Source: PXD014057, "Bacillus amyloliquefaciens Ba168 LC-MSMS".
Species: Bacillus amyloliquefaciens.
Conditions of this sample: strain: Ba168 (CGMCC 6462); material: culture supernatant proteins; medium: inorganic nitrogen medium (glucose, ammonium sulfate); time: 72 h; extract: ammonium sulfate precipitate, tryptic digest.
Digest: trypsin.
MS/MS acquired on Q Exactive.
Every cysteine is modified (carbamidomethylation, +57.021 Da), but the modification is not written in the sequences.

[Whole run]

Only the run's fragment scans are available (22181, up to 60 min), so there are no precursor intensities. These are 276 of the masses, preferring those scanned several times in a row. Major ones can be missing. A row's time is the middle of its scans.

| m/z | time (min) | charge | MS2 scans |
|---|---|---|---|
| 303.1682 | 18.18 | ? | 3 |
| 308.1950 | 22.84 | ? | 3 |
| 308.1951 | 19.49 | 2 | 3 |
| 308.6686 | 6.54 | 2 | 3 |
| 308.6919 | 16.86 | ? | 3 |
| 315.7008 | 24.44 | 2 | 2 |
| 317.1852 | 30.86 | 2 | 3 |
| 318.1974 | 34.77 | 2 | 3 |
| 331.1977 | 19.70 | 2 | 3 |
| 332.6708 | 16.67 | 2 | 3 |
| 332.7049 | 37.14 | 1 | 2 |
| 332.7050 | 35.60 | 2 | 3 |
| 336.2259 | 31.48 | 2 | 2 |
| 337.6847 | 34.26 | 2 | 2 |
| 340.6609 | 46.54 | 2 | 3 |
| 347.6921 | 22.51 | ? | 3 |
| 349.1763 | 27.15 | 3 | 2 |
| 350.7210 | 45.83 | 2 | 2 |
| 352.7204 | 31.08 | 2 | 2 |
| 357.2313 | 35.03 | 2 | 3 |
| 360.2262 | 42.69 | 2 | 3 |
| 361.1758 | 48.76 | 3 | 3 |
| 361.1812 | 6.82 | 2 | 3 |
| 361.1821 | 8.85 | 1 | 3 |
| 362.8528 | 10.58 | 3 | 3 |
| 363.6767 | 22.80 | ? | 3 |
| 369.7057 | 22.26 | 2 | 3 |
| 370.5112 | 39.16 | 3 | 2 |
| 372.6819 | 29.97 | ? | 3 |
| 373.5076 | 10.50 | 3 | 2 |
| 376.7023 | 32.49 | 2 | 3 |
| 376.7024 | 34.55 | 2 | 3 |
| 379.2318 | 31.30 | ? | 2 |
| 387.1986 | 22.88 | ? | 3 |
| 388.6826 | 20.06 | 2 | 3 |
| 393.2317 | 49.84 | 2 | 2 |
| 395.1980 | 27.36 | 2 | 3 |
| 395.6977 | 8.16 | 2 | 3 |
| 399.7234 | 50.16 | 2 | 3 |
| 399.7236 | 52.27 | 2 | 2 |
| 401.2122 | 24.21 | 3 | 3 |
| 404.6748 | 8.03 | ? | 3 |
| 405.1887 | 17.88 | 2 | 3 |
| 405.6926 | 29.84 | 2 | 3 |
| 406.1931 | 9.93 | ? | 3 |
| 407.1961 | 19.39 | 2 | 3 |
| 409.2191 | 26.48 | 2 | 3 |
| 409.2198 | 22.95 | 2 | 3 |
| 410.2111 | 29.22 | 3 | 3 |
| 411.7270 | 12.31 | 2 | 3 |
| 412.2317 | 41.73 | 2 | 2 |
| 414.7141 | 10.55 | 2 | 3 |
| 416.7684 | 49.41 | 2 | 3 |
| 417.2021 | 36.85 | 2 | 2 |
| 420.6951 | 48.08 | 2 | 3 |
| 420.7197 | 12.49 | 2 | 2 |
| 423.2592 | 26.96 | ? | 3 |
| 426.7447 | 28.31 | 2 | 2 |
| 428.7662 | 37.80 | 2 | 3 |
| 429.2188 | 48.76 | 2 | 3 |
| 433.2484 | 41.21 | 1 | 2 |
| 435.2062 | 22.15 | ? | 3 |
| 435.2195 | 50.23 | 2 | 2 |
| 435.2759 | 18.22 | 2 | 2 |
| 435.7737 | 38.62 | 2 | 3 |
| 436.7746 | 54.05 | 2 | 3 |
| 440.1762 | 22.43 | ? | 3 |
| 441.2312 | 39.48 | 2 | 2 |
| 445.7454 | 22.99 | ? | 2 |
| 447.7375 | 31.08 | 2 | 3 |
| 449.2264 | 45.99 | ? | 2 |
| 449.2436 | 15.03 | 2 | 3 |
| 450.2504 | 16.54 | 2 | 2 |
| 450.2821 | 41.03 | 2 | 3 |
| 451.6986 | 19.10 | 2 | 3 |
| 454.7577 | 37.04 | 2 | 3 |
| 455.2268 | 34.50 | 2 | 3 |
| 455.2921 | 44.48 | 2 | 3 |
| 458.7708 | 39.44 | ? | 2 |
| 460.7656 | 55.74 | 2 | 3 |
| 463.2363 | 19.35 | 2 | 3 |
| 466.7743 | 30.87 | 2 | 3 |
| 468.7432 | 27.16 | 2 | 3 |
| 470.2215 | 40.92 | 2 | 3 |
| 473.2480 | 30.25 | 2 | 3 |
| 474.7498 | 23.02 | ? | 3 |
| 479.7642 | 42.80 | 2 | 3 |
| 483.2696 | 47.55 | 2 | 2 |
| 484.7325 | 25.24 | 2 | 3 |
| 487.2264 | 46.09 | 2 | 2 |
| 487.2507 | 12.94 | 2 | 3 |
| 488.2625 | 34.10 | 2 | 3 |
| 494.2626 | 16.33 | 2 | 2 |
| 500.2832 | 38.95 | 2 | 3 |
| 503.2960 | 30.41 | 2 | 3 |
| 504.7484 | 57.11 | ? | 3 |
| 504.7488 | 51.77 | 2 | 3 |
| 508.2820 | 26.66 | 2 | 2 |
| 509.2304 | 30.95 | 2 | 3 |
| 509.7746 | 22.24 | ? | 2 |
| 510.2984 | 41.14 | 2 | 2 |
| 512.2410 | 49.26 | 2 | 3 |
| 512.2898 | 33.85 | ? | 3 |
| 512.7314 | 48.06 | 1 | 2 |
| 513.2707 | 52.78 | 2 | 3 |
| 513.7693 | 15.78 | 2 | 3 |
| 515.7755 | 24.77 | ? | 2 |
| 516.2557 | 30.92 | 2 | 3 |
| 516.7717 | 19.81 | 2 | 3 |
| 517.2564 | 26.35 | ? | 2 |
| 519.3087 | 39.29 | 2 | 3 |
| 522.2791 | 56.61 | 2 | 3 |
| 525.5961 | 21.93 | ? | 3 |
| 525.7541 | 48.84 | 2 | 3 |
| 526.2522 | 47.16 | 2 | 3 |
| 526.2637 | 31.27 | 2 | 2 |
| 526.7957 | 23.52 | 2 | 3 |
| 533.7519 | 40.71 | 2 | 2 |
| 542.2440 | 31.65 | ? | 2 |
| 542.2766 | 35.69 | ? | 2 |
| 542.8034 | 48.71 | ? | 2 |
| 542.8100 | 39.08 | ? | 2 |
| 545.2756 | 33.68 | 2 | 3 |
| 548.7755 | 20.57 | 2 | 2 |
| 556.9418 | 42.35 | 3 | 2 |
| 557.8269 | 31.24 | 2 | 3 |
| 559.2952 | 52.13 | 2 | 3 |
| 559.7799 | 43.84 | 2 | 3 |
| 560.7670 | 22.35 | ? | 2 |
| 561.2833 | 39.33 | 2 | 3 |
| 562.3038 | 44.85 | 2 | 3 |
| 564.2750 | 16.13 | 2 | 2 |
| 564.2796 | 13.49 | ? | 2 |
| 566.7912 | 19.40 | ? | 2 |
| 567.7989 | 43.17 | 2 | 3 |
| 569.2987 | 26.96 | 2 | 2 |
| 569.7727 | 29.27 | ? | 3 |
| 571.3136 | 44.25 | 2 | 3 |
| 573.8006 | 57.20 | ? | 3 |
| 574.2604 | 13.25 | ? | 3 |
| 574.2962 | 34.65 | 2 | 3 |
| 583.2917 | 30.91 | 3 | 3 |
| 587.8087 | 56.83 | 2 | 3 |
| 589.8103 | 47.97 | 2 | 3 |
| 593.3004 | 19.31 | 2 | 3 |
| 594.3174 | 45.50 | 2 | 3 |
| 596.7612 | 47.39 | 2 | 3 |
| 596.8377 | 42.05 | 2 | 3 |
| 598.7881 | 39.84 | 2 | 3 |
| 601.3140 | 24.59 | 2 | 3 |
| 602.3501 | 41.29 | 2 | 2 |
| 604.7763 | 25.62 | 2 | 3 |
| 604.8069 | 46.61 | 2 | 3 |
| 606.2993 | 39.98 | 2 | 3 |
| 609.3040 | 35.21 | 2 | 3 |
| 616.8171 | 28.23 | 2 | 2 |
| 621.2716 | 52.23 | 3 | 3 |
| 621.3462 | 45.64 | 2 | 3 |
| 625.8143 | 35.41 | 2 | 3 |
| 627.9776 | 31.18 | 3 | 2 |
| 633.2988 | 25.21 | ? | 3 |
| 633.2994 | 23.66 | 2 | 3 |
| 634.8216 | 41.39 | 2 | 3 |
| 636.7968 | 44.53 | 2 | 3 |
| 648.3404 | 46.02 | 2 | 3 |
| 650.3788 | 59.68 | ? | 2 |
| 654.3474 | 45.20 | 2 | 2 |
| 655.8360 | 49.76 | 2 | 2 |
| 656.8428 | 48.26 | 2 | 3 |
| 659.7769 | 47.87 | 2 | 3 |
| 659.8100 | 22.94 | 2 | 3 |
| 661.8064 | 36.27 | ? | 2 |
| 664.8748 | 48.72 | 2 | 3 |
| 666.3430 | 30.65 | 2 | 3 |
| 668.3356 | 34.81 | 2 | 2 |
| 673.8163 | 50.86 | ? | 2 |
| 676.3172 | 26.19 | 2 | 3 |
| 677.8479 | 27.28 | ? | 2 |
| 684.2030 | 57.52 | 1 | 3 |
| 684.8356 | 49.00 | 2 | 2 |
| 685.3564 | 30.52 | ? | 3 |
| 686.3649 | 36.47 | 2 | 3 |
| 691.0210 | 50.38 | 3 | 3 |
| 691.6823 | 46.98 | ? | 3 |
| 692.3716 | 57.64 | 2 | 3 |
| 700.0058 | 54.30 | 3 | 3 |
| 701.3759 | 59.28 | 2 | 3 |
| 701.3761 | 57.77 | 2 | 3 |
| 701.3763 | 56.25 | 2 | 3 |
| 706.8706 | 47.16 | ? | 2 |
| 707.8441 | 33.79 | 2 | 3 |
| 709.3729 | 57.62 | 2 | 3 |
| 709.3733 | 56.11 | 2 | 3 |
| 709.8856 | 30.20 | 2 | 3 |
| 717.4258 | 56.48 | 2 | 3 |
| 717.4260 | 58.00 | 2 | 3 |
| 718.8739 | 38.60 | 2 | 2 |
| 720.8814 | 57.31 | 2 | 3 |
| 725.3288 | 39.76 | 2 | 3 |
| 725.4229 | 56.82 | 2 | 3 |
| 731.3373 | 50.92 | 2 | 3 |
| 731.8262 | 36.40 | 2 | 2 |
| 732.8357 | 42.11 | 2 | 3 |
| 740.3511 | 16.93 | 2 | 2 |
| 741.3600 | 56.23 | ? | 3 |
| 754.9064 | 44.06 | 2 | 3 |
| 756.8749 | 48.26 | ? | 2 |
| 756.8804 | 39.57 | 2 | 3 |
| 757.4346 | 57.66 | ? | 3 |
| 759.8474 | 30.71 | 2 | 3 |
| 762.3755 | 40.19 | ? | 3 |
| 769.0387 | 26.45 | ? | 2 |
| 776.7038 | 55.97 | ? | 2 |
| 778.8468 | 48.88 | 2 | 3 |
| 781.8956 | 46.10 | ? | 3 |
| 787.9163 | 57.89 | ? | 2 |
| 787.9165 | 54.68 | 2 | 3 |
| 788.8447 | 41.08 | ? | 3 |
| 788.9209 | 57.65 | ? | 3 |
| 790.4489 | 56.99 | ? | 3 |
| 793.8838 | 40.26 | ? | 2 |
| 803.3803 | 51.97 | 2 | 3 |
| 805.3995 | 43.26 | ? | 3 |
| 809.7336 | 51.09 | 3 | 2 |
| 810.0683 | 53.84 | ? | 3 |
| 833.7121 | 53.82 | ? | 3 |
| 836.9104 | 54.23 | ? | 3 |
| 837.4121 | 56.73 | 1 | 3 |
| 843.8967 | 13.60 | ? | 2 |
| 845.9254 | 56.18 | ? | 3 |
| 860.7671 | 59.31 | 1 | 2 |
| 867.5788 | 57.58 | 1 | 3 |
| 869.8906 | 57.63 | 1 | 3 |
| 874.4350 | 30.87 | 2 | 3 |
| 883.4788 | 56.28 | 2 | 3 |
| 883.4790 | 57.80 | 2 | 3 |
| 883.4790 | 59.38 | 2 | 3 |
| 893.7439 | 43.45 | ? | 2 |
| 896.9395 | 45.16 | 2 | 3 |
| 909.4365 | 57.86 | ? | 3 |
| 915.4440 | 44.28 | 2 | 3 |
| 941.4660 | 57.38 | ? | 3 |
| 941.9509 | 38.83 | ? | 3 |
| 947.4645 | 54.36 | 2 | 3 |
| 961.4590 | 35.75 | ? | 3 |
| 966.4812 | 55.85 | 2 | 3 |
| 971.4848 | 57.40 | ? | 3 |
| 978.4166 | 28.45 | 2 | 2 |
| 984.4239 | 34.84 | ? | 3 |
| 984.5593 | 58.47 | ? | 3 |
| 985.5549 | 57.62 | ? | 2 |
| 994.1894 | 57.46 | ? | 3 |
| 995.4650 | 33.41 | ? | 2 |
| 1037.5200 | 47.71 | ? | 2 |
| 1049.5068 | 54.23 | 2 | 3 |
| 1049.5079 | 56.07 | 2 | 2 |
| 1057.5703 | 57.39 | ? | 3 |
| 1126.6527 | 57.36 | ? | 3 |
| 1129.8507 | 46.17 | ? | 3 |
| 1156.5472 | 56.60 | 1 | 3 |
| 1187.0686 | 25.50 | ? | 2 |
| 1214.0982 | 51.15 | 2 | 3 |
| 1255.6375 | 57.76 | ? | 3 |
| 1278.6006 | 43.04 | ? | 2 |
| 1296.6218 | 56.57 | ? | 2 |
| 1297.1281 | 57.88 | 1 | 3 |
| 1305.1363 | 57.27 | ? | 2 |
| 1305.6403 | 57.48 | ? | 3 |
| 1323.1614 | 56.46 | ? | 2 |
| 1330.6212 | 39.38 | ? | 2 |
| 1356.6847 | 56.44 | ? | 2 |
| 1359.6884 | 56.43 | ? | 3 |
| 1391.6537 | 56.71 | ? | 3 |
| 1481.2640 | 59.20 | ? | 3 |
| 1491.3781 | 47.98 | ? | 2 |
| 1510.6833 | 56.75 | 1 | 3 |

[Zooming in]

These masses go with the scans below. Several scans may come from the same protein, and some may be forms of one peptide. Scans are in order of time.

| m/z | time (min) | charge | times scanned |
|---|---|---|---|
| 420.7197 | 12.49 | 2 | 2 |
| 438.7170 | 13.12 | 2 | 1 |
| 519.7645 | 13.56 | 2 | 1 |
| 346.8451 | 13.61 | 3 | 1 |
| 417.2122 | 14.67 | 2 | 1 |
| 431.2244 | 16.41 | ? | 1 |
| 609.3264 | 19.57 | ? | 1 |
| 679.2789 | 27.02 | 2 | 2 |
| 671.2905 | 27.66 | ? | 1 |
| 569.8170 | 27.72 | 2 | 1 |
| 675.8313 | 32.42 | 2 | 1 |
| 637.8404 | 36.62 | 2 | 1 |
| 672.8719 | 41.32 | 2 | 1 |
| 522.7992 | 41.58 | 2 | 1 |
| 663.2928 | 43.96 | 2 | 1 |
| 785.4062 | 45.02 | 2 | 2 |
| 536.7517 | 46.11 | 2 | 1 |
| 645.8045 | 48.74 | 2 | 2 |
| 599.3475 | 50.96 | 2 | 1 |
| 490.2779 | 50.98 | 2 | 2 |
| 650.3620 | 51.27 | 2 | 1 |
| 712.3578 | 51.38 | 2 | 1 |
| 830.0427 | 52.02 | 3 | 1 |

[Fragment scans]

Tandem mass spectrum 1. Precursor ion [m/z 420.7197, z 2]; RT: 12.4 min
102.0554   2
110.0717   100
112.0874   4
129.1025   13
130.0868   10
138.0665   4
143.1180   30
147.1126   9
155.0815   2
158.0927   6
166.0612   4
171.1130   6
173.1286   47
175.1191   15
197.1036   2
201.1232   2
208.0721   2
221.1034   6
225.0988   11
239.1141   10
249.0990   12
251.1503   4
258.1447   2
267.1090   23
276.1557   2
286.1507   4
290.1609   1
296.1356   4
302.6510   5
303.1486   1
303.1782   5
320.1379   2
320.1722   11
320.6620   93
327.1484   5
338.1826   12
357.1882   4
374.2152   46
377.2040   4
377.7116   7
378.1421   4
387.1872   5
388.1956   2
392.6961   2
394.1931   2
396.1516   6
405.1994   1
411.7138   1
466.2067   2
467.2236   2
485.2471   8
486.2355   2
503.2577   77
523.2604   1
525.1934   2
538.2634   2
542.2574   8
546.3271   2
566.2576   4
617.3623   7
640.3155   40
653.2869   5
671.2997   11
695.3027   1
First choice: SLHEAGAR (99%)
Protein: Enoyl-[acyl-carrier-protein] reductase [NADH] (BKP66_03880, A0AAP7NBY1)
Marked peaks: [(175.1191, "y1"), (303.1782, "y3"), (374.2152, "y4"), (503.2577, "y5"), (640.3155, "y6"), (320.6620, "y6++"), (377.2040, "y7++"), (201.1232, "b2"), (338.1826, "b3"), (467.2236, "b4"), (538.2634, "b5"), (158.0927, "y1-NH3"), (286.1507, "y3-NH3"), (357.1882, "y4-NH3"), (485.2471, "y5-H2O"), (486.2355, "y5-NH3"), (320.1722, "b3-H2O"), (173.1286, "a2"), (411.7138, "prec-H2O++"), (239.1141, "int HE-CO"), (249.0990, "int HE-H2O"), (251.1503, "int LH"), (267.1090, "int HE"), (102.0554, "immonium E"), (110.0717, "immonium H"), (112.0874, "immonium R-NH3")]

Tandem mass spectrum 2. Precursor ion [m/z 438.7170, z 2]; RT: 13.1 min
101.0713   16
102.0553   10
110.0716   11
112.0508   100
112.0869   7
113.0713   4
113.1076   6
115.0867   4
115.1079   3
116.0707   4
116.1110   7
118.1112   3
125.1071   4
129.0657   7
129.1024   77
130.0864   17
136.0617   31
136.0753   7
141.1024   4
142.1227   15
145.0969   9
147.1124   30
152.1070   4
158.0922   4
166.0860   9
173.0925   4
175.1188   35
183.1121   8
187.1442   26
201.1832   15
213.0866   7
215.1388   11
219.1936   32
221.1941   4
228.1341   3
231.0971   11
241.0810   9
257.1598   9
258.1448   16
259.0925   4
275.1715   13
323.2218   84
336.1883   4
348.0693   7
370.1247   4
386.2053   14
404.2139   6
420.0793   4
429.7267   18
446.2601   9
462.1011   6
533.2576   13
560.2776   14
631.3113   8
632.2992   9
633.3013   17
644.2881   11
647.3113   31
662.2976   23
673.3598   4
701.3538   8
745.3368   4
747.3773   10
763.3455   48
First choice: LTEEEQK (99%)
Protein: Acyl-CoA dehydrogenase family protein (PV946_17725, A0AAP3YI95)
Marked peaks: [(147.1124, "y1"), (275.1715, "y2"), (404.2139, "y3"), (533.2576, "y4"), (662.2976, "y5"), (763.3455, "y6"), (215.1388, "b2"), (129.1024, "y1-H2O"), (130.0864, "y1-NH3"), (257.1598, "y2-H2O"), (258.1448, "y2-NH3"), (386.2053, "y3-H2O"), (644.2881, "y5-H2O"), (745.3368, "y6-H2O"), (187.1442, "a2"), (101.0713, "immonium Q"), (102.0553, "immonium E")]

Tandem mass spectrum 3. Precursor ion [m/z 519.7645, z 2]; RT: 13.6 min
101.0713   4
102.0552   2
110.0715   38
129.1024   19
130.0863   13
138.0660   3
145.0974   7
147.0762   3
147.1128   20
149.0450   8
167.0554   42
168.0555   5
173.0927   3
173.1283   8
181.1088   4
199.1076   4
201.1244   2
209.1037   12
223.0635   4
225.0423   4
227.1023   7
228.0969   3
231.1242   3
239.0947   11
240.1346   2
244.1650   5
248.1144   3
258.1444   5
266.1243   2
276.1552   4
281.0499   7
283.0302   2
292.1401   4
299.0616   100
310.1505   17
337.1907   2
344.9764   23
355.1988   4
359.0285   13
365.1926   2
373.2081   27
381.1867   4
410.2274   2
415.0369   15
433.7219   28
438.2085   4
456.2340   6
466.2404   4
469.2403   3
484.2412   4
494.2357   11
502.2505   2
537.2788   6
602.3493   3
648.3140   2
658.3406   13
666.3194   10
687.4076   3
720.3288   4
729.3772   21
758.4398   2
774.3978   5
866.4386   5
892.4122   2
First choice: TAHAGVEPEK (99%)
Protein: Tripeptidase T (PV946_02000, A0A9Q3QFR0)
Marked peaks: [(147.1128, "y1"), (276.1552, "y2"), (373.2081, "y3"), (502.2505, "y4"), (658.3406, "y6"), (729.3772, "y7"), (365.1926, "y7++"), (866.4386, "y8"), (433.7219, "y8++"), (469.2403, "y9++"), (173.0927, "b2"), (310.1505, "b3"), (381.1867, "b4"), (438.2085, "b5"), (537.2788, "b6"), (666.3194, "b7"), (892.4122, "b9"), (129.1024, "y1-H2O"), (130.0863, "y1-NH3"), (258.1444, "y2-H2O"), (355.1988, "y3-H2O"), (484.2412, "y4-H2O"), (292.1401, "b3-H2O"), (648.3140, "b7-H2O"), (145.0974, "a2"), (181.1088, "int AH-CO"), (199.1076, "int EP-CO"), (209.1037, "int AH"), (227.1023, "int EP"), (266.1243, "int HAG"), (102.0552, "immonium E"), (110.0715, "immonium H")]

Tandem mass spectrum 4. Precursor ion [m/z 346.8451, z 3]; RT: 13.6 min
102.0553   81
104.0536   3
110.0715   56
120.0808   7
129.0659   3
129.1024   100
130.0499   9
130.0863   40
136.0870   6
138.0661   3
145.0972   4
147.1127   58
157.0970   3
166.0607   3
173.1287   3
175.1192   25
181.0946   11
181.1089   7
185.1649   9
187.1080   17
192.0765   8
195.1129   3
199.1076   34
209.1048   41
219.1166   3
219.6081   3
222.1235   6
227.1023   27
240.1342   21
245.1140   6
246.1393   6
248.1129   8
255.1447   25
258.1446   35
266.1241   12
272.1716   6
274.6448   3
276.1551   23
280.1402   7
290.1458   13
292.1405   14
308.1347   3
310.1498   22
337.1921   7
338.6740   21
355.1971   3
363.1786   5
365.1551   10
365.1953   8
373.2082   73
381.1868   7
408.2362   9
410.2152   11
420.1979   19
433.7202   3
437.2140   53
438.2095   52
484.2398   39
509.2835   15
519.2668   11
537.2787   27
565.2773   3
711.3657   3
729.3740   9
The same neutral mass as scan 3, at another charge and at about the same time. Shared peaks include scan 3's b5, b6, y1, y2, y3, y7, y7++ and y8++.
First choice: TAHAGVEPEK (99%)
Protein: Tripeptidase T (PV946_02000, A0A9Q3QFR0)
Marked peaks: [(147.1127, "y1"), (276.1551, "y2"), (373.2082, "y3"), (187.1080, "y3++"), (729.3740, "y7"), (365.1953, "y7++"), (433.7202, "y8++"), (310.1498, "b3"), (381.1868, "b4"), (438.2095, "b5"), (219.6081, "b5++"), (537.2787, "b6"), (129.1024, "y1-H2O"), (130.0863, "y1-NH3"), (258.1446, "y2-H2O"), (355.1971, "y3-H2O"), (484.2398, "y4-H2O"), (711.3657, "y7-H2O"), (292.1405, "b3-H2O"), (363.1786, "b4-H2O"), (420.1979, "b5-H2O"), (519.2668, "b6-H2O"), (145.0972, "a2"), (410.2152, "a5"), (509.2835, "a6"), (129.0659, "int AG"), (157.0970, "int GV"), (181.1089, "int AH-CO"), (199.1076, "int EP-CO"), (209.1048, "int AH"), (227.1023, "int EP"), (266.1241, "int HAG"), (280.1402, "int AHA"), (102.0553, "immonium E"), (110.0715, "immonium H")]

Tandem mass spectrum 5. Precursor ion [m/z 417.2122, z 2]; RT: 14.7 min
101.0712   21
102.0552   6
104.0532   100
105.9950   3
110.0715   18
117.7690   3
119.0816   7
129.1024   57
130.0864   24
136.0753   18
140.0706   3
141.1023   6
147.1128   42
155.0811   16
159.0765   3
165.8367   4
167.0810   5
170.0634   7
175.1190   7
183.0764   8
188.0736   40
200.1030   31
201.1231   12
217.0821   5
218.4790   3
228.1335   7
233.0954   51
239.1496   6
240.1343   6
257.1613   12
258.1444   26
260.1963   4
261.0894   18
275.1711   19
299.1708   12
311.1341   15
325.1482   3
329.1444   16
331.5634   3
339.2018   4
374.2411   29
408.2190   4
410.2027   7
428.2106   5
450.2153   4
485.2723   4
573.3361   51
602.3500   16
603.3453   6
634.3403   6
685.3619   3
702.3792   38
First choice: MEAQVQK (98%)
Protein: Tripeptidase T (PV946_02000, A0A9Q3QFR0)
Marked peaks: [(147.1128, "y1"), (275.1711, "y2"), (374.2411, "y3"), (573.3361, "y5"), (702.3792, "y6"), (261.0894, "b2"), (129.1024, "y1-H2O"), (130.0864, "y1-NH3"), (257.1613, "y2-H2O"), (258.1444, "y2-NH3"), (485.2723, "y4-NH3"), (233.0954, "a2"), (200.1030, "int AQ"), (228.1335, "int QV"), (299.1708, "int AQV"), (311.1341, "int EAQ-H2O"), (329.1444, "int EAQ"), (101.0712, "immonium Q"), (102.0552, "immonium E"), (104.0532, "immonium M")]

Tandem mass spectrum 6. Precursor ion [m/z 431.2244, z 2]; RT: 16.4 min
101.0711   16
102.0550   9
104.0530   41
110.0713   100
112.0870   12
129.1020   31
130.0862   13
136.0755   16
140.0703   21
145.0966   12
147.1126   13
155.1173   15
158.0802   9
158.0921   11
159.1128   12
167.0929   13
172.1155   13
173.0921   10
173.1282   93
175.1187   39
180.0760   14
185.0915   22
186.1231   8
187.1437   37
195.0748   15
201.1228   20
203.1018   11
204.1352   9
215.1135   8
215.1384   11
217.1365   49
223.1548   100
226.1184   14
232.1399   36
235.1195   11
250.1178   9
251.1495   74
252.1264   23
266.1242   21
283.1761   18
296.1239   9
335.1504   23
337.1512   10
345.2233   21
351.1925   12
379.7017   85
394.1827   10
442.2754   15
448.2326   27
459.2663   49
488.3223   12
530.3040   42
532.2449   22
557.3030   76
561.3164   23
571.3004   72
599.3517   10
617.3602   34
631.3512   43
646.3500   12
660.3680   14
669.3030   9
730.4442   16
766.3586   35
First choice: ETTANIGR (99%)
Protein: Tripeptidase T (PV946_02000, A0A9Q3QFR0)
Marked peaks: [(175.1187, "y1"), (232.1399, "y2"), (345.2233, "y3"), (459.2663, "y4"), (530.3040, "y5"), (631.3512, "y6"), (158.0921, "y1-NH3"), (215.1135, "y2-NH3"), (102.0550, "a1"), (203.1018, "a2"), (112.0870, "immonium R-NH3")]

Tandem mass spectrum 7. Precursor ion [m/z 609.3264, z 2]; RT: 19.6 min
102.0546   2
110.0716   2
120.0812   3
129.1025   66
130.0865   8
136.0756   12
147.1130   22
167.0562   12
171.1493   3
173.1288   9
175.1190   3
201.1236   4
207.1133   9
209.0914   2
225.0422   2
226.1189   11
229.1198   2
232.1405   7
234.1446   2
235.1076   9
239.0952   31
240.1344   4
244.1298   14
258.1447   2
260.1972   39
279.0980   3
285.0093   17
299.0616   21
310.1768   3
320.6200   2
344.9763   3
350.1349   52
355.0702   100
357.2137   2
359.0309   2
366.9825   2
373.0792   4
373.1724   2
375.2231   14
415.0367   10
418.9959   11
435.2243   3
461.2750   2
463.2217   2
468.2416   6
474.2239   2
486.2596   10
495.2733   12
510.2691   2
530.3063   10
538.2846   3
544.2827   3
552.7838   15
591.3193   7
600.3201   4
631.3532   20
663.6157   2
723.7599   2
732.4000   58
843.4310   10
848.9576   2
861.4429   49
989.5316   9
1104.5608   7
Compared with scan 6, the neutral mass is about 356.20 Da heavier. Recurring here: scan 6's y1, y2, y5 and y6.
First choice: IDKETTANIGR (99%)
Protein: Tripeptidase T (PV946_02000, A0A9Q3QFR0)
Marked peaks: [(175.1190, "y1"), (232.1405, "y2"), (530.3063, "y5"), (631.3532, "y6"), (732.4000, "y7"), (861.4429, "y8"), (989.5316, "y9"), (495.2733, "y9++"), (1104.5608, "y10"), (552.7838, "y10++"), (229.1198, "b2"), (357.2137, "b3"), (486.2596, "b4"), (843.4310, "y8-H2O"), (468.2416, "b4-H2O"), (201.1236, "a2"), (600.3201, "prec-H2O++"), (373.1724, "int DKE"), (102.0546, "immonium E")]

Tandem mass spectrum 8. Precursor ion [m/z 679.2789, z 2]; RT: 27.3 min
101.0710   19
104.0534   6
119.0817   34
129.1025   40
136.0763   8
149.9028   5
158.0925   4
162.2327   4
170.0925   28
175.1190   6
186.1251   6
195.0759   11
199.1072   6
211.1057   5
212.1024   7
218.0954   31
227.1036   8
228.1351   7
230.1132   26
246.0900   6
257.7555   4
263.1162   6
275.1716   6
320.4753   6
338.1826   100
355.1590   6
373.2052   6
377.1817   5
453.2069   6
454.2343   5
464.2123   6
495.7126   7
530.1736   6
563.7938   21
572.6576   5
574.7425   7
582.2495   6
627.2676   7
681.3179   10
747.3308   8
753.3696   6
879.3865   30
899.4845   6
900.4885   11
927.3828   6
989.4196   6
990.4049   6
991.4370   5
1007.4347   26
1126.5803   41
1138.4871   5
First choice: unknown

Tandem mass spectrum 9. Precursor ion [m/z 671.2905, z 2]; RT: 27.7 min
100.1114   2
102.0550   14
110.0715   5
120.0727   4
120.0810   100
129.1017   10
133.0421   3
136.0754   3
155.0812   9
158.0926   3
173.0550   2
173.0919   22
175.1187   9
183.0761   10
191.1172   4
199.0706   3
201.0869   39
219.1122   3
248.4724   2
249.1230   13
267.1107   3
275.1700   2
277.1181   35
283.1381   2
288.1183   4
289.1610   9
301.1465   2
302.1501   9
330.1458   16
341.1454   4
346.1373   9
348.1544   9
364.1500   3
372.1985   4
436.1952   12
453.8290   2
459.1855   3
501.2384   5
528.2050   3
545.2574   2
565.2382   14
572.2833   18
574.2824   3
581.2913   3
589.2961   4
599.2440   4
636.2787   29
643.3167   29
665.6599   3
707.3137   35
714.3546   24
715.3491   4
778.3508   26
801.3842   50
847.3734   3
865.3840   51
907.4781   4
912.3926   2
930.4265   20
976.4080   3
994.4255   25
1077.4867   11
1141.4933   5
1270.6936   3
First choice: EAFESAAAEM(+15.99)GGR (99%)
Protein: Tripeptidase T (PV946_02000, A0A9Q3QFR0)
Marked peaks: [(175.1187, "y1"), (289.1610, "y3"), (436.1952, "y4"), (565.2382, "y5"), (636.2787, "y6"), (707.3137, "y7"), (778.3508, "y8"), (865.3840, "y9"), (994.4255, "y10"), (1141.4933, "y11"), (201.0869, "b2"), (348.1544, "b3"), (158.0926, "y1-NH3"), (372.1985, "y4-CH4SO"), (501.2384, "y5-CH4SO"), (643.3167, "y7-CH4SO"), (714.3546, "y8-CH4SO"), (801.3842, "y9-CH4SO"), (847.3734, "y9-H2O"), (930.4265, "y10-CH4SO"), (976.4080, "y10-H2O"), (183.0761, "b2-H2O"), (330.1458, "b3-H2O"), (459.1855, "b4-H2O"), (102.0550, "a1"), (173.0919, "a2"), (191.1172, "int AF-CO"), (219.1122, "int AF"), (249.1230, "int FE-CO"), (277.1181, "int FE"), (288.1183, "int ESA"), (346.1373, "int FES-H2O"), (364.1500, "int FES"), (120.0810, "immonium F")]

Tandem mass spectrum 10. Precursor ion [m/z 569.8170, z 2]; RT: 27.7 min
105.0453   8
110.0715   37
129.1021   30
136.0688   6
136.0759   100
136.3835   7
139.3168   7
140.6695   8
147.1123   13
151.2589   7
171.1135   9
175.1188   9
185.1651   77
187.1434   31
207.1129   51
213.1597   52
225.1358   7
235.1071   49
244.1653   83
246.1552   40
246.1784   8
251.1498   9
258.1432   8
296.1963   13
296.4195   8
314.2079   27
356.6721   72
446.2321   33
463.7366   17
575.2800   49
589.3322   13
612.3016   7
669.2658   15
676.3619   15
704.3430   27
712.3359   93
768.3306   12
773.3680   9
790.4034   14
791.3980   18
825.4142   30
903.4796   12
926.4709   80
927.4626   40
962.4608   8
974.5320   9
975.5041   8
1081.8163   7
First choice: VITIHEAEAR (99%)
Protein: Chemical-damaging agent resistance protein C (BKP66_16655, A0A9Q3QIT7)
Marked peaks: [(175.1188, "y1"), (246.1552, "y2"), (446.2321, "y4"), (575.2800, "y5"), (712.3359, "y6"), (356.6721, "y6++"), (825.4142, "y7"), (926.4709, "y8"), (463.7366, "y8++"), (213.1597, "b2"), (314.2079, "b3"), (296.1963, "b3-H2O"), (185.1651, "a2"), (251.1498, "int IH"), (110.0715, "immonium H")]

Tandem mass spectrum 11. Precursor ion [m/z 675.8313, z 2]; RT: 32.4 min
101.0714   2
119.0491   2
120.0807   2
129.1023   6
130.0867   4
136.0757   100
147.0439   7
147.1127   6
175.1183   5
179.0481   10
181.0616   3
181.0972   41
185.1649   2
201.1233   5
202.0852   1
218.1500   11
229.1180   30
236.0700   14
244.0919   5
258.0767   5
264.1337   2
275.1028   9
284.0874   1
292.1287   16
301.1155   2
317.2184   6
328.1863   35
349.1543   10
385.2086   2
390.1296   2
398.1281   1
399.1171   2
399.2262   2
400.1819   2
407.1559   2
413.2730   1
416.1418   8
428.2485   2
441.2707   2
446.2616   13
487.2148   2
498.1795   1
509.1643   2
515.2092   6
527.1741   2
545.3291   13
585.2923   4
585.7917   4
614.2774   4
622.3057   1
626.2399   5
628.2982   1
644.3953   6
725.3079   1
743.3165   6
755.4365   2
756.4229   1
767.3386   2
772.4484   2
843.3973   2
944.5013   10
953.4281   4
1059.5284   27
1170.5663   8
First choice: YQDGDQVVEVAK (99%)
Protein: Tripeptidase T (PV946_02000, A0A9Q3QFR0)
Marked peaks: [(147.1127, "y1"), (218.1500, "y2"), (317.2184, "y3"), (446.2616, "y4"), (545.3291, "y5"), (644.3953, "y6"), (772.4484, "y7"), (944.5013, "y9"), (1059.5284, "y10"), (292.1287, "b2"), (407.1559, "b3"), (129.1023, "y1-H2O"), (130.0867, "y1-NH3"), (201.1233, "y2-NH3"), (428.2485, "y4-H2O"), (755.4365, "y7-NH3"), (1170.5663, "y11-NH3"), (585.2923, "y11-H2O++"), (275.1028, "b2-NH3"), (390.1296, "b3-NH3"), (264.1337, "a2"), (229.1180, "int VE"), (244.0919, "int QD"), (301.1155, "int QDG"), (328.1863, "int VVE"), (399.2262, "int VEVA"), (400.1819, "int GDQV"), (416.1418, "int QDGD"), (101.0714, "immonium Q"), (136.0757, "immonium Y"), (585.7917, "y11-H2O++ M+1")]

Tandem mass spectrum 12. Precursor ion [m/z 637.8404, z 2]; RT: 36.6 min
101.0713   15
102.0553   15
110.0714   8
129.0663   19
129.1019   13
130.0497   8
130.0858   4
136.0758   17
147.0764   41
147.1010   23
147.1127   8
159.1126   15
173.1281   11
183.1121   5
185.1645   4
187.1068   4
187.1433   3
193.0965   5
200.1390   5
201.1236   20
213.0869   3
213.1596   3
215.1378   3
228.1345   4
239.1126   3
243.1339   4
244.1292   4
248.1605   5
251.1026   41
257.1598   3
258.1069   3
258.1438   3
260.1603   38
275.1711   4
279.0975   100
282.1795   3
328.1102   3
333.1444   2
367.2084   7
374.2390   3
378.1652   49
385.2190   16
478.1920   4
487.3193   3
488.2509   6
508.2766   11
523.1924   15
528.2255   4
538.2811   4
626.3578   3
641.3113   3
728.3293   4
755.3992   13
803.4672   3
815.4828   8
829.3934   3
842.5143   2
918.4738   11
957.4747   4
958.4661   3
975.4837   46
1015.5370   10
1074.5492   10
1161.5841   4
First choice: LSVGYEQIHTK (99%)
Protein: Tripeptidase T (PV946_02000, A0A9Q3QFR0)
Marked peaks: [(147.1127, "y1"), (248.1605, "y2"), (385.2190, "y3"), (626.3578, "y5"), (755.3992, "y6"), (918.4738, "y7"), (975.4837, "y8"), (488.2509, "y8++"), (1074.5492, "y9"), (1161.5841, "y10"), (201.1236, "b2"), (129.1019, "y1-H2O"), (130.0858, "y1-NH3"), (367.2084, "y3-H2O"), (957.4747, "y8-H2O"), (958.4661, "y8-NH3"), (183.1121, "b2-H2O"), (282.1795, "b3-H2O"), (173.1281, "a2"), (244.1292, "int SVG"), (478.1920, "int GYEQ"), (101.0713, "immonium Q"), (102.0553, "immonium E"), (110.0714, "immonium H"), (136.0758, "immonium Y")]

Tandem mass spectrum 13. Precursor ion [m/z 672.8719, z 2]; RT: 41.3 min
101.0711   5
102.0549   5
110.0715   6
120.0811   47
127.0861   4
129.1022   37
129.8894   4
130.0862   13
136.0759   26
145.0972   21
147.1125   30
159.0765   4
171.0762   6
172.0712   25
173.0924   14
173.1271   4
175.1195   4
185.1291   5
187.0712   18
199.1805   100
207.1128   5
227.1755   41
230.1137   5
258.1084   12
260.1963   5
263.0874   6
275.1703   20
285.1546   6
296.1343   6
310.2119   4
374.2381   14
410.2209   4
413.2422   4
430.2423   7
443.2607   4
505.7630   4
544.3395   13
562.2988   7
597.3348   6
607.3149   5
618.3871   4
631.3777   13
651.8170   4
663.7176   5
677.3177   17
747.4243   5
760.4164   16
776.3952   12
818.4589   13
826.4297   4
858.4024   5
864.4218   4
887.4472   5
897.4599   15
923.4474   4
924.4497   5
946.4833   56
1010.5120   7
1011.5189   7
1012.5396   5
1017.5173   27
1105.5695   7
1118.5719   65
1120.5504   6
First choice: IITAGEESGLVGAK (99%)
Protein: Tripeptidase T (PV946_02000, A0A9Q3QFR0)
Marked peaks: [(147.1125, "y1"), (275.1703, "y3"), (374.2381, "y4"), (544.3395, "y6"), (631.3777, "y7"), (760.4164, "y8"), (946.4833, "y10"), (1017.5173, "y11"), (1118.5719, "y12"), (227.1755, "b2"), (129.1022, "y1-H2O"), (130.0862, "y1-NH3"), (607.3149, "y13-H2O++"), (310.2119, "b3-H2O"), (199.1805, "a2"), (145.0972, "int TA-CO"), (159.0765, "int GE-CO"), (173.0924, "int TA"), (187.0712, "int GE"), (230.1137, "int TAG"), (258.1084, "int AGE"), (102.0549, "immonium E")]

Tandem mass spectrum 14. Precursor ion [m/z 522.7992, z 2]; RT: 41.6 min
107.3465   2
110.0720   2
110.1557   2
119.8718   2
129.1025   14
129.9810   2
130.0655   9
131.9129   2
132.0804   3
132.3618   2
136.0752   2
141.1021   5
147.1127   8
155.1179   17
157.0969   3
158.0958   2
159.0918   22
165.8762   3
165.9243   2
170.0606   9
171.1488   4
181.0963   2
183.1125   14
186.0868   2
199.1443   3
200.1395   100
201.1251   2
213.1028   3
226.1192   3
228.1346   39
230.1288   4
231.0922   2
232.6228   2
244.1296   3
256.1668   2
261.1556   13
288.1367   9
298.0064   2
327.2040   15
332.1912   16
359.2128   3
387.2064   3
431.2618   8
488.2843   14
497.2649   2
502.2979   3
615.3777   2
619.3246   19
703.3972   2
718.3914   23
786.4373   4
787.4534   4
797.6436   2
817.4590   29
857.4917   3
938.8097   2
First choice: NIVVMGVANK (99%)
Protein: Enoyl-[acyl-carrier-protein] reductase [NADH] (BKP66_03880, A0AAP7NBY1)
Marked peaks: [(147.1127, "y1"), (261.1556, "y2"), (332.1912, "y3"), (431.2618, "y4"), (488.2843, "y5"), (619.3246, "y6"), (718.3914, "y7"), (817.4590, "y8"), (228.1346, "b2"), (327.2040, "b3"), (129.1025, "y1-H2O"), (244.1296, "y2-NH3"), (200.1395, "a2"), (157.0969, "int GV"), (171.1488, "int VV-CO"), (186.0868, "int AN"), (199.1443, "int VV"), (288.1367, "int VMG"), (387.2064, "int VVMG")]

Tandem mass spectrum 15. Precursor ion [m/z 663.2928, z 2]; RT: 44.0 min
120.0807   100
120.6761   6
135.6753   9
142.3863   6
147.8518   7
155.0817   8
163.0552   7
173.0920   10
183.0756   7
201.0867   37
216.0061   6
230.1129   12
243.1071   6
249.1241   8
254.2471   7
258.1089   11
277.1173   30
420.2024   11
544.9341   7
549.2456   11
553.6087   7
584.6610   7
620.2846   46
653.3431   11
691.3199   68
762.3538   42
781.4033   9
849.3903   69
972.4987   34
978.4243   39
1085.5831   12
Compared with scan 9, the neutral mass is about 16.00 Da lighter. The peaks in common include scan 9's b2. Shifted by that mass: that scan's y4 to 420.2024, y5 to 549.2456, y6 to 620.2846, y7 to 691.3199, y8 to 762.3538.
First choice: EAFESAAAEMGGR (99%)
Protein: Tripeptidase T (PV946_02000, A0A9Q3QFR0)
Marked peaks: [(420.2024, "y4"), (549.2456, "y5"), (620.2846, "y6"), (691.3199, "y7"), (762.3538, "y8"), (849.3903, "y9"), (978.4243, "y10"), (201.0867, "b2"), (183.0756, "b2-H2O"), (173.0920, "a2"), (230.1129, "int SAA"), (249.1241, "int FE-CO"), (277.1173, "int FE"), (120.0807, "immonium F")]

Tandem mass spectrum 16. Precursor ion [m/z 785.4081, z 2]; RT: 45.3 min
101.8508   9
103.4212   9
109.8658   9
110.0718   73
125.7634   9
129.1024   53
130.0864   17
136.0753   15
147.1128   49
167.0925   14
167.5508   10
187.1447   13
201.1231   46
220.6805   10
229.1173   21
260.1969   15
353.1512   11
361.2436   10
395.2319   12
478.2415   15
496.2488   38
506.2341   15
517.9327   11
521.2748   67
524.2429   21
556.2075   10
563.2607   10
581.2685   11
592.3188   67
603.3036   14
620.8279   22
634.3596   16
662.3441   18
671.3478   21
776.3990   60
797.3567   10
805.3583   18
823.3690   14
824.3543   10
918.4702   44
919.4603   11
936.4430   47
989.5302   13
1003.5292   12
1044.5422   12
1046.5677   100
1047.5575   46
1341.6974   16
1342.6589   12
First choice: EVTGHGAGNLICTLK (99%)
Protein: Tripeptidase T (PV946_02000, A0A9Q3QFR0)
Marked peaks: [(147.1128, "y1"), (260.1969, "y2"), (361.2436, "y3"), (521.2748, "y4"), (634.3596, "y5"), (1046.5677, "y10"), (592.3188, "y11++"), (620.8279, "y12++"), (1341.6974, "y13"), (671.3478, "y13++"), (229.1173, "b2"), (524.2429, "b5"), (581.2685, "b6"), (823.3690, "b9"), (936.4430, "b10"), (129.1024, "y1-H2O"), (130.0864, "y1-NH3"), (662.3441, "y13-H2O++"), (506.2341, "b5-H2O"), (563.2607, "b6-H2O"), (805.3583, "b9-H2O"), (201.1231, "a2"), (496.2488, "a5"), (776.3990, "prec-H2O++"), (110.0718, "immonium H")]

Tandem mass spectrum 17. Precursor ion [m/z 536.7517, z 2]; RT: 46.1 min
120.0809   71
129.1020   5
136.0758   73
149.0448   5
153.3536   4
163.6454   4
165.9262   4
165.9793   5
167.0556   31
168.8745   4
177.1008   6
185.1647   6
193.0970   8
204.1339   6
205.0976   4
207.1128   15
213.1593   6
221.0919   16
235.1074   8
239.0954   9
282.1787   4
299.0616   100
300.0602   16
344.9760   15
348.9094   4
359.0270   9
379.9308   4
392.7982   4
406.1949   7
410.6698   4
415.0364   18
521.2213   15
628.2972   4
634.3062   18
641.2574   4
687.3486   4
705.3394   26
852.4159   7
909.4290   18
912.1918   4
First choice: YGFALDSDGK (99%)
Protein: Tripeptidase T (PV946_02000, A0A9Q3QFR0)
Marked peaks: [(204.1339, "y2"), (406.1949, "y4"), (521.2213, "y5"), (634.3062, "y6"), (705.3394, "y7"), (852.4159, "y8"), (909.4290, "y9"), (221.0919, "b2"), (129.1020, "y1-H2O"), (193.0970, "a2"), (177.1008, "int GF-CO"), (205.0976, "int GF"), (120.0809, "immonium F"), (136.0758, "immonium Y")]

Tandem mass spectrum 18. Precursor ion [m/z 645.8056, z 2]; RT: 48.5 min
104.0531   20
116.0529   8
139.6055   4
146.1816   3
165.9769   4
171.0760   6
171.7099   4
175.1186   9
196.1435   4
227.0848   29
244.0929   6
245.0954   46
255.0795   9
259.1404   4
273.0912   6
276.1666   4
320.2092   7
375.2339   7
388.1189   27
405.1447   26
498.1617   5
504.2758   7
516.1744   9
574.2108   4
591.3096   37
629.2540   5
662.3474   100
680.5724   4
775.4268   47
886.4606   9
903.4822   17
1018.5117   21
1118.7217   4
First choice: no reliable match

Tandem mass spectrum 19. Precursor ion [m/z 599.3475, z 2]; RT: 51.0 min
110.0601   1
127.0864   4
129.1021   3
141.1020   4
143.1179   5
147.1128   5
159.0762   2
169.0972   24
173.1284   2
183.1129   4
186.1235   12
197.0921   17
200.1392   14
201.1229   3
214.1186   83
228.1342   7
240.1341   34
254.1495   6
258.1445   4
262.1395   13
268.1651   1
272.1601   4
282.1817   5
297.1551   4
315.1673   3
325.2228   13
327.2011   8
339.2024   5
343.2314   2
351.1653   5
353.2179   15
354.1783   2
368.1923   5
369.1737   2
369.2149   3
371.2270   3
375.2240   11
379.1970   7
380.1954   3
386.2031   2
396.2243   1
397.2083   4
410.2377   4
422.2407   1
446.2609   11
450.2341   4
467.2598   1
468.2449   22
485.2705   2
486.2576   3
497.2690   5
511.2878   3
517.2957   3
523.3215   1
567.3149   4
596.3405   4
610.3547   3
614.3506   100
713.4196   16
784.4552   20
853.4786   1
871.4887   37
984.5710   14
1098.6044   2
First choice: VNLSAVPAAIDK (99%)
Protein: Chemical-damaging agent resistance protein C (BKP66_16655, A0A9Q3QIT7)
Marked peaks: [(147.1128, "y1"), (262.1395, "y2"), (375.2240, "y3"), (446.2609, "y4"), (517.2957, "y5"), (614.3506, "y6"), (713.4196, "y7"), (784.4552, "y8"), (871.4887, "y9"), (984.5710, "y10"), (214.1186, "b2"), (327.2011, "b3"), (485.2705, "b5"), (129.1021, "y1-H2O"), (596.3405, "y6-H2O"), (853.4786, "y9-H2O"), (197.0921, "b2-NH3"), (396.2243, "b4-H2O"), (397.2083, "b4-NH3"), (467.2598, "b5-H2O"), (468.2449, "b5-NH3"), (567.3149, "b6-NH3"), (186.1235, "a2"), (141.1020, "int PA-CO"), (159.0762, "int SA"), (169.0972, "int PA"), (173.1284, "int LS-CO"), (183.1129, "int LS-H2O"), (200.1392, "int NL-CO"), (201.1229, "int LS"), (228.1342, "int NL"), (240.1341, "int PAA"), (254.1495, "int LSA-H2O"), (258.1445, "int SAV"), (268.1651, "int AVP"), (272.1601, "int LSA"), (297.1551, "int NLS-H2O"), (315.1673, "int NLS"), (339.2024, "int AVPA"), (353.2179, "int PAAI"), (371.2270, "int LSAV"), (386.2031, "int NLSA")]

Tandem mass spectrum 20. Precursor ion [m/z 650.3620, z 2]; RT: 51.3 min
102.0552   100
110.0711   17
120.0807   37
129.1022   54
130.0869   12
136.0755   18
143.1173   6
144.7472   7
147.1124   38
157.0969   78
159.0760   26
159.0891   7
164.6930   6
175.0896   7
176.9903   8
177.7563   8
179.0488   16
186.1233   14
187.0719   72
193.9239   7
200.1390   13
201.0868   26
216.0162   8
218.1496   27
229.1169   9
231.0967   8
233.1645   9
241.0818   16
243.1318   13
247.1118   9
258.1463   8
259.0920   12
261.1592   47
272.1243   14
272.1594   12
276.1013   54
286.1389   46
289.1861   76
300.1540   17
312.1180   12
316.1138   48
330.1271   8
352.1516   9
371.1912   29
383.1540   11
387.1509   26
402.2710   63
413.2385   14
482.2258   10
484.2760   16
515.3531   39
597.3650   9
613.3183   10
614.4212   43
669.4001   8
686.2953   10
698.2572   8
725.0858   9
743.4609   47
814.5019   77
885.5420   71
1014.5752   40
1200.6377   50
First choice: VGEEAAEVIIAAK (99%)
Protein: Histidine biosynthesis bifunctional protein HisIE (hisIE, A0AAP3YCJ5)
Marked peaks: [(147.1124, "y1"), (218.1496, "y2"), (289.1861, "y3"), (402.2710, "y4"), (515.3531, "y5"), (614.4212, "y6"), (743.4609, "y7"), (814.5019, "y8"), (885.5420, "y9"), (1014.5752, "y10"), (1200.6377, "y12"), (157.0969, "b2"), (286.1389, "b3"), (686.2953, "b7"), (130.0869, "y1-NH3"), (200.1390, "y2-H2O"), (272.1594, "y3-NH3"), (129.1022, "a2"), (258.1463, "a3"), (159.0760, "int GE-CO"), (187.0719, "int GE"), (201.0868, "int EA"), (229.1169, "int EV"), (231.0967, "int EE-CO"), (241.0818, "int EE-H2O"), (259.0920, "int EE"), (272.1243, "int EAA"), (300.1540, "int AEV"), (312.1180, "int EEA-H2O"), (316.1138, "int GEE"), (330.1271, "int EEA"), (371.1912, "int AAEV"), (387.1509, "int GEEA"), (413.2385, "int AEVI"), (102.0552, "immonium E")]

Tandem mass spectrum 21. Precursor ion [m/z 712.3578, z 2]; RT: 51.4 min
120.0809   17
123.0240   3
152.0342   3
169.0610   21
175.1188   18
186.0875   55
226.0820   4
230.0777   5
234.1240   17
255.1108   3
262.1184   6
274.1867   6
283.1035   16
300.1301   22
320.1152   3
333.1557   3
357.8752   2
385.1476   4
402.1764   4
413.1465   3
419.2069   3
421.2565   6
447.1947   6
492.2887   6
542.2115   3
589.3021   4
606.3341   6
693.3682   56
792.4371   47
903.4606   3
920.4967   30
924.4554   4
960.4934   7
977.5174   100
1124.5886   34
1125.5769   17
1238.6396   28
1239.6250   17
First choice: GQNFGQVSNAFVR (99%)
Protein: Chemical-damaging agent resistance protein C (BKP66_16655, A0A9Q3QIT7)
Marked peaks: [(175.1188, "y1"), (274.1867, "y2"), (421.2565, "y3"), (492.2887, "y4"), (606.3341, "y5"), (693.3682, "y6"), (792.4371, "y7"), (920.4967, "y8"), (977.5174, "y9"), (1124.5886, "y10"), (1238.6396, "y11"), (186.0875, "b2"), (300.1301, "b3"), (447.1947, "b4"), (903.4606, "y8-NH3"), (960.4934, "y9-NH3"), (169.0610, "b2-NH3"), (283.1035, "b3-NH3"), (419.2069, "a4"), (234.1240, "int NF-CO"), (262.1184, "int NF"), (333.1557, "int FGQ"), (120.0809, "immonium F")]

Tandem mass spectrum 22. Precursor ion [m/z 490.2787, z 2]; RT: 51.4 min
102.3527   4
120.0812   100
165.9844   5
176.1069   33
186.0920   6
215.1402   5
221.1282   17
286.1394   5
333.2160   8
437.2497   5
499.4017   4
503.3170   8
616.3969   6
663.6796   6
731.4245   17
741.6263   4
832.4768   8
First choice: FTDLGLSVK (99%)
Protein: Tripeptidase T (PV946_02000, A0A9Q3QFR0)
Marked peaks: [(333.2160, "y3"), (503.3170, "y5"), (616.3969, "y6"), (731.4245, "y7"), (832.4768, "y8"), (215.1402, "y4-NH3++"), (221.1282, "a2"), (286.1394, "int DLG"), (120.0812, "immonium F")]

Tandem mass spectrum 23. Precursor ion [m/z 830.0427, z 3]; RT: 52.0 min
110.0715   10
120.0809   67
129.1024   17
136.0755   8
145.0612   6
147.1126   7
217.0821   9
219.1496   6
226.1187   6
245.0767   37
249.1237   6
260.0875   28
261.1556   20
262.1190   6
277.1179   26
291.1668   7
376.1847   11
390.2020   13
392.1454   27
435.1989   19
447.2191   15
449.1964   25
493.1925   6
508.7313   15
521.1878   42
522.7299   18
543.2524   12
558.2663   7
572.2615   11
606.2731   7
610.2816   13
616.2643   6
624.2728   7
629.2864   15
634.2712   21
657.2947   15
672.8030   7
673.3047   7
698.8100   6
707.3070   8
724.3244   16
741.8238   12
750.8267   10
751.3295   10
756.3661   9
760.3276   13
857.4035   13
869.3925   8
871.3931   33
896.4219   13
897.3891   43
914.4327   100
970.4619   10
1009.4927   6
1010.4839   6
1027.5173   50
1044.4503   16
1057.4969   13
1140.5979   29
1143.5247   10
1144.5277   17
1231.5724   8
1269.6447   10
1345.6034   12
First choice: unidentified
Several fragments fit a peptide of similar m/z: DEFELIGTVNHDGSK, 2+, precursor 830.90. Ions: y1 147.1126, b2 245.0767, y3 291.1668, b3 392.1454, b4 521.1878, y5 543.2524, b5 634.2712, y6 657.2947, y7 756.3661, y9 914.4327, y10 1027.5173, y11 1140.5979, y12 1269.6447

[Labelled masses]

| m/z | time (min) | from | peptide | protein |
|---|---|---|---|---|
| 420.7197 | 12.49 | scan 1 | SLHEAGAR | Enoyl-[acyl-carrier-protein] reductase [NADH] (A0AAP7NBY1) |
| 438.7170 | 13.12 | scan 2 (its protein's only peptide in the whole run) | LTEEEQK | Acyl-CoA dehydrogenase family protein (A0AAP3YI95) (rests on one peptide) |
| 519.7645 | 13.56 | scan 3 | TAHAGVEPEK | Tripeptidase T (A0A9Q3QFR0) |
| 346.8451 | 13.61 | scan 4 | TAHAGVEPEK | Tripeptidase T (A0A9Q3QFR0) |
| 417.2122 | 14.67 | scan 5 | MEAQVQK | Tripeptidase T (A0A9Q3QFR0) |
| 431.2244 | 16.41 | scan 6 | ETTANIGR | Tripeptidase T (A0A9Q3QFR0) |
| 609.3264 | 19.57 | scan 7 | IDKETTANIGR | Tripeptidase T (A0A9Q3QFR0) |
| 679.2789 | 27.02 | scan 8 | unassigned | - |
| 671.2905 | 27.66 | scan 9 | EAFESAAAEM(+15.99)GGR | Tripeptidase T (A0A9Q3QFR0) |
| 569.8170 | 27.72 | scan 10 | VITIHEAEAR | Chemical-damaging agent resistance protein C (A0A9Q3QIT7) |
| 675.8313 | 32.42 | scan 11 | YQDGDQVVEVAK | Tripeptidase T (A0A9Q3QFR0) |
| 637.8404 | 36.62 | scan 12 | LSVGYEQIHTK | Tripeptidase T (A0A9Q3QFR0) |
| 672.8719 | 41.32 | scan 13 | IITAGEESGLVGAK | Tripeptidase T (A0A9Q3QFR0) |
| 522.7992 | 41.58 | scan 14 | NIVVMGVANK | Enoyl-[acyl-carrier-protein] reductase [NADH] (A0AAP7NBY1) |
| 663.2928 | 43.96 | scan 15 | EAFESAAAEMGGR | Tripeptidase T (A0A9Q3QFR0) |
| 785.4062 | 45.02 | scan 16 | EVTGHGAGNLICTLK | Tripeptidase T (A0A9Q3QFR0) |
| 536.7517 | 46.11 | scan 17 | YGFALDSDGK | Tripeptidase T (A0A9Q3QFR0) |
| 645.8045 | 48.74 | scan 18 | unassigned | - |
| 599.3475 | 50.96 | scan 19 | VNLSAVPAAIDK | Chemical-damaging agent resistance protein C (A0A9Q3QIT7) |
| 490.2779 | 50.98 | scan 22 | FTDLGLSVK | Tripeptidase T (A0A9Q3QFR0) |
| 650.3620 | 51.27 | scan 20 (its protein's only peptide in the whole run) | VGEEAAEVIIAAK | hisIE (rests on one peptide) |
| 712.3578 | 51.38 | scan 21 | GQNFGQVSNAFVR | Chemical-damaging agent resistance protein C (A0A9Q3QIT7) |
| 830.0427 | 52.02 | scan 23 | unassigned | - |

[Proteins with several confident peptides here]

- Scans 1 and 14: 2 peptides of Enoyl-[acyl-carrier-protein] reductase [NADH] (BKP66_03880, A0AAP7NBY1). These scans cover residues 9-18 and 28-35 of its 258 residues.
- Scans 3, 4, 5, 6, 7, 9, 11, 12, 13, 15, 16, 17 and 22: 11 peptides of Tripeptidase T (PV946_02000, A0A9Q3QFR0). These scans cover residues 35-43, 49-63, 134-147, 158-167, 189-198, 218-228, 256-262, 265-277, 291-302 and 336-346 of its 371 residues.
- Scans 10, 19 and 21: 3 peptides of Chemical-damaging agent resistance protein C (BKP66_16655, A0A9Q3QIT7). These scans cover residues 94-105 and 109-131 of its 193 residues.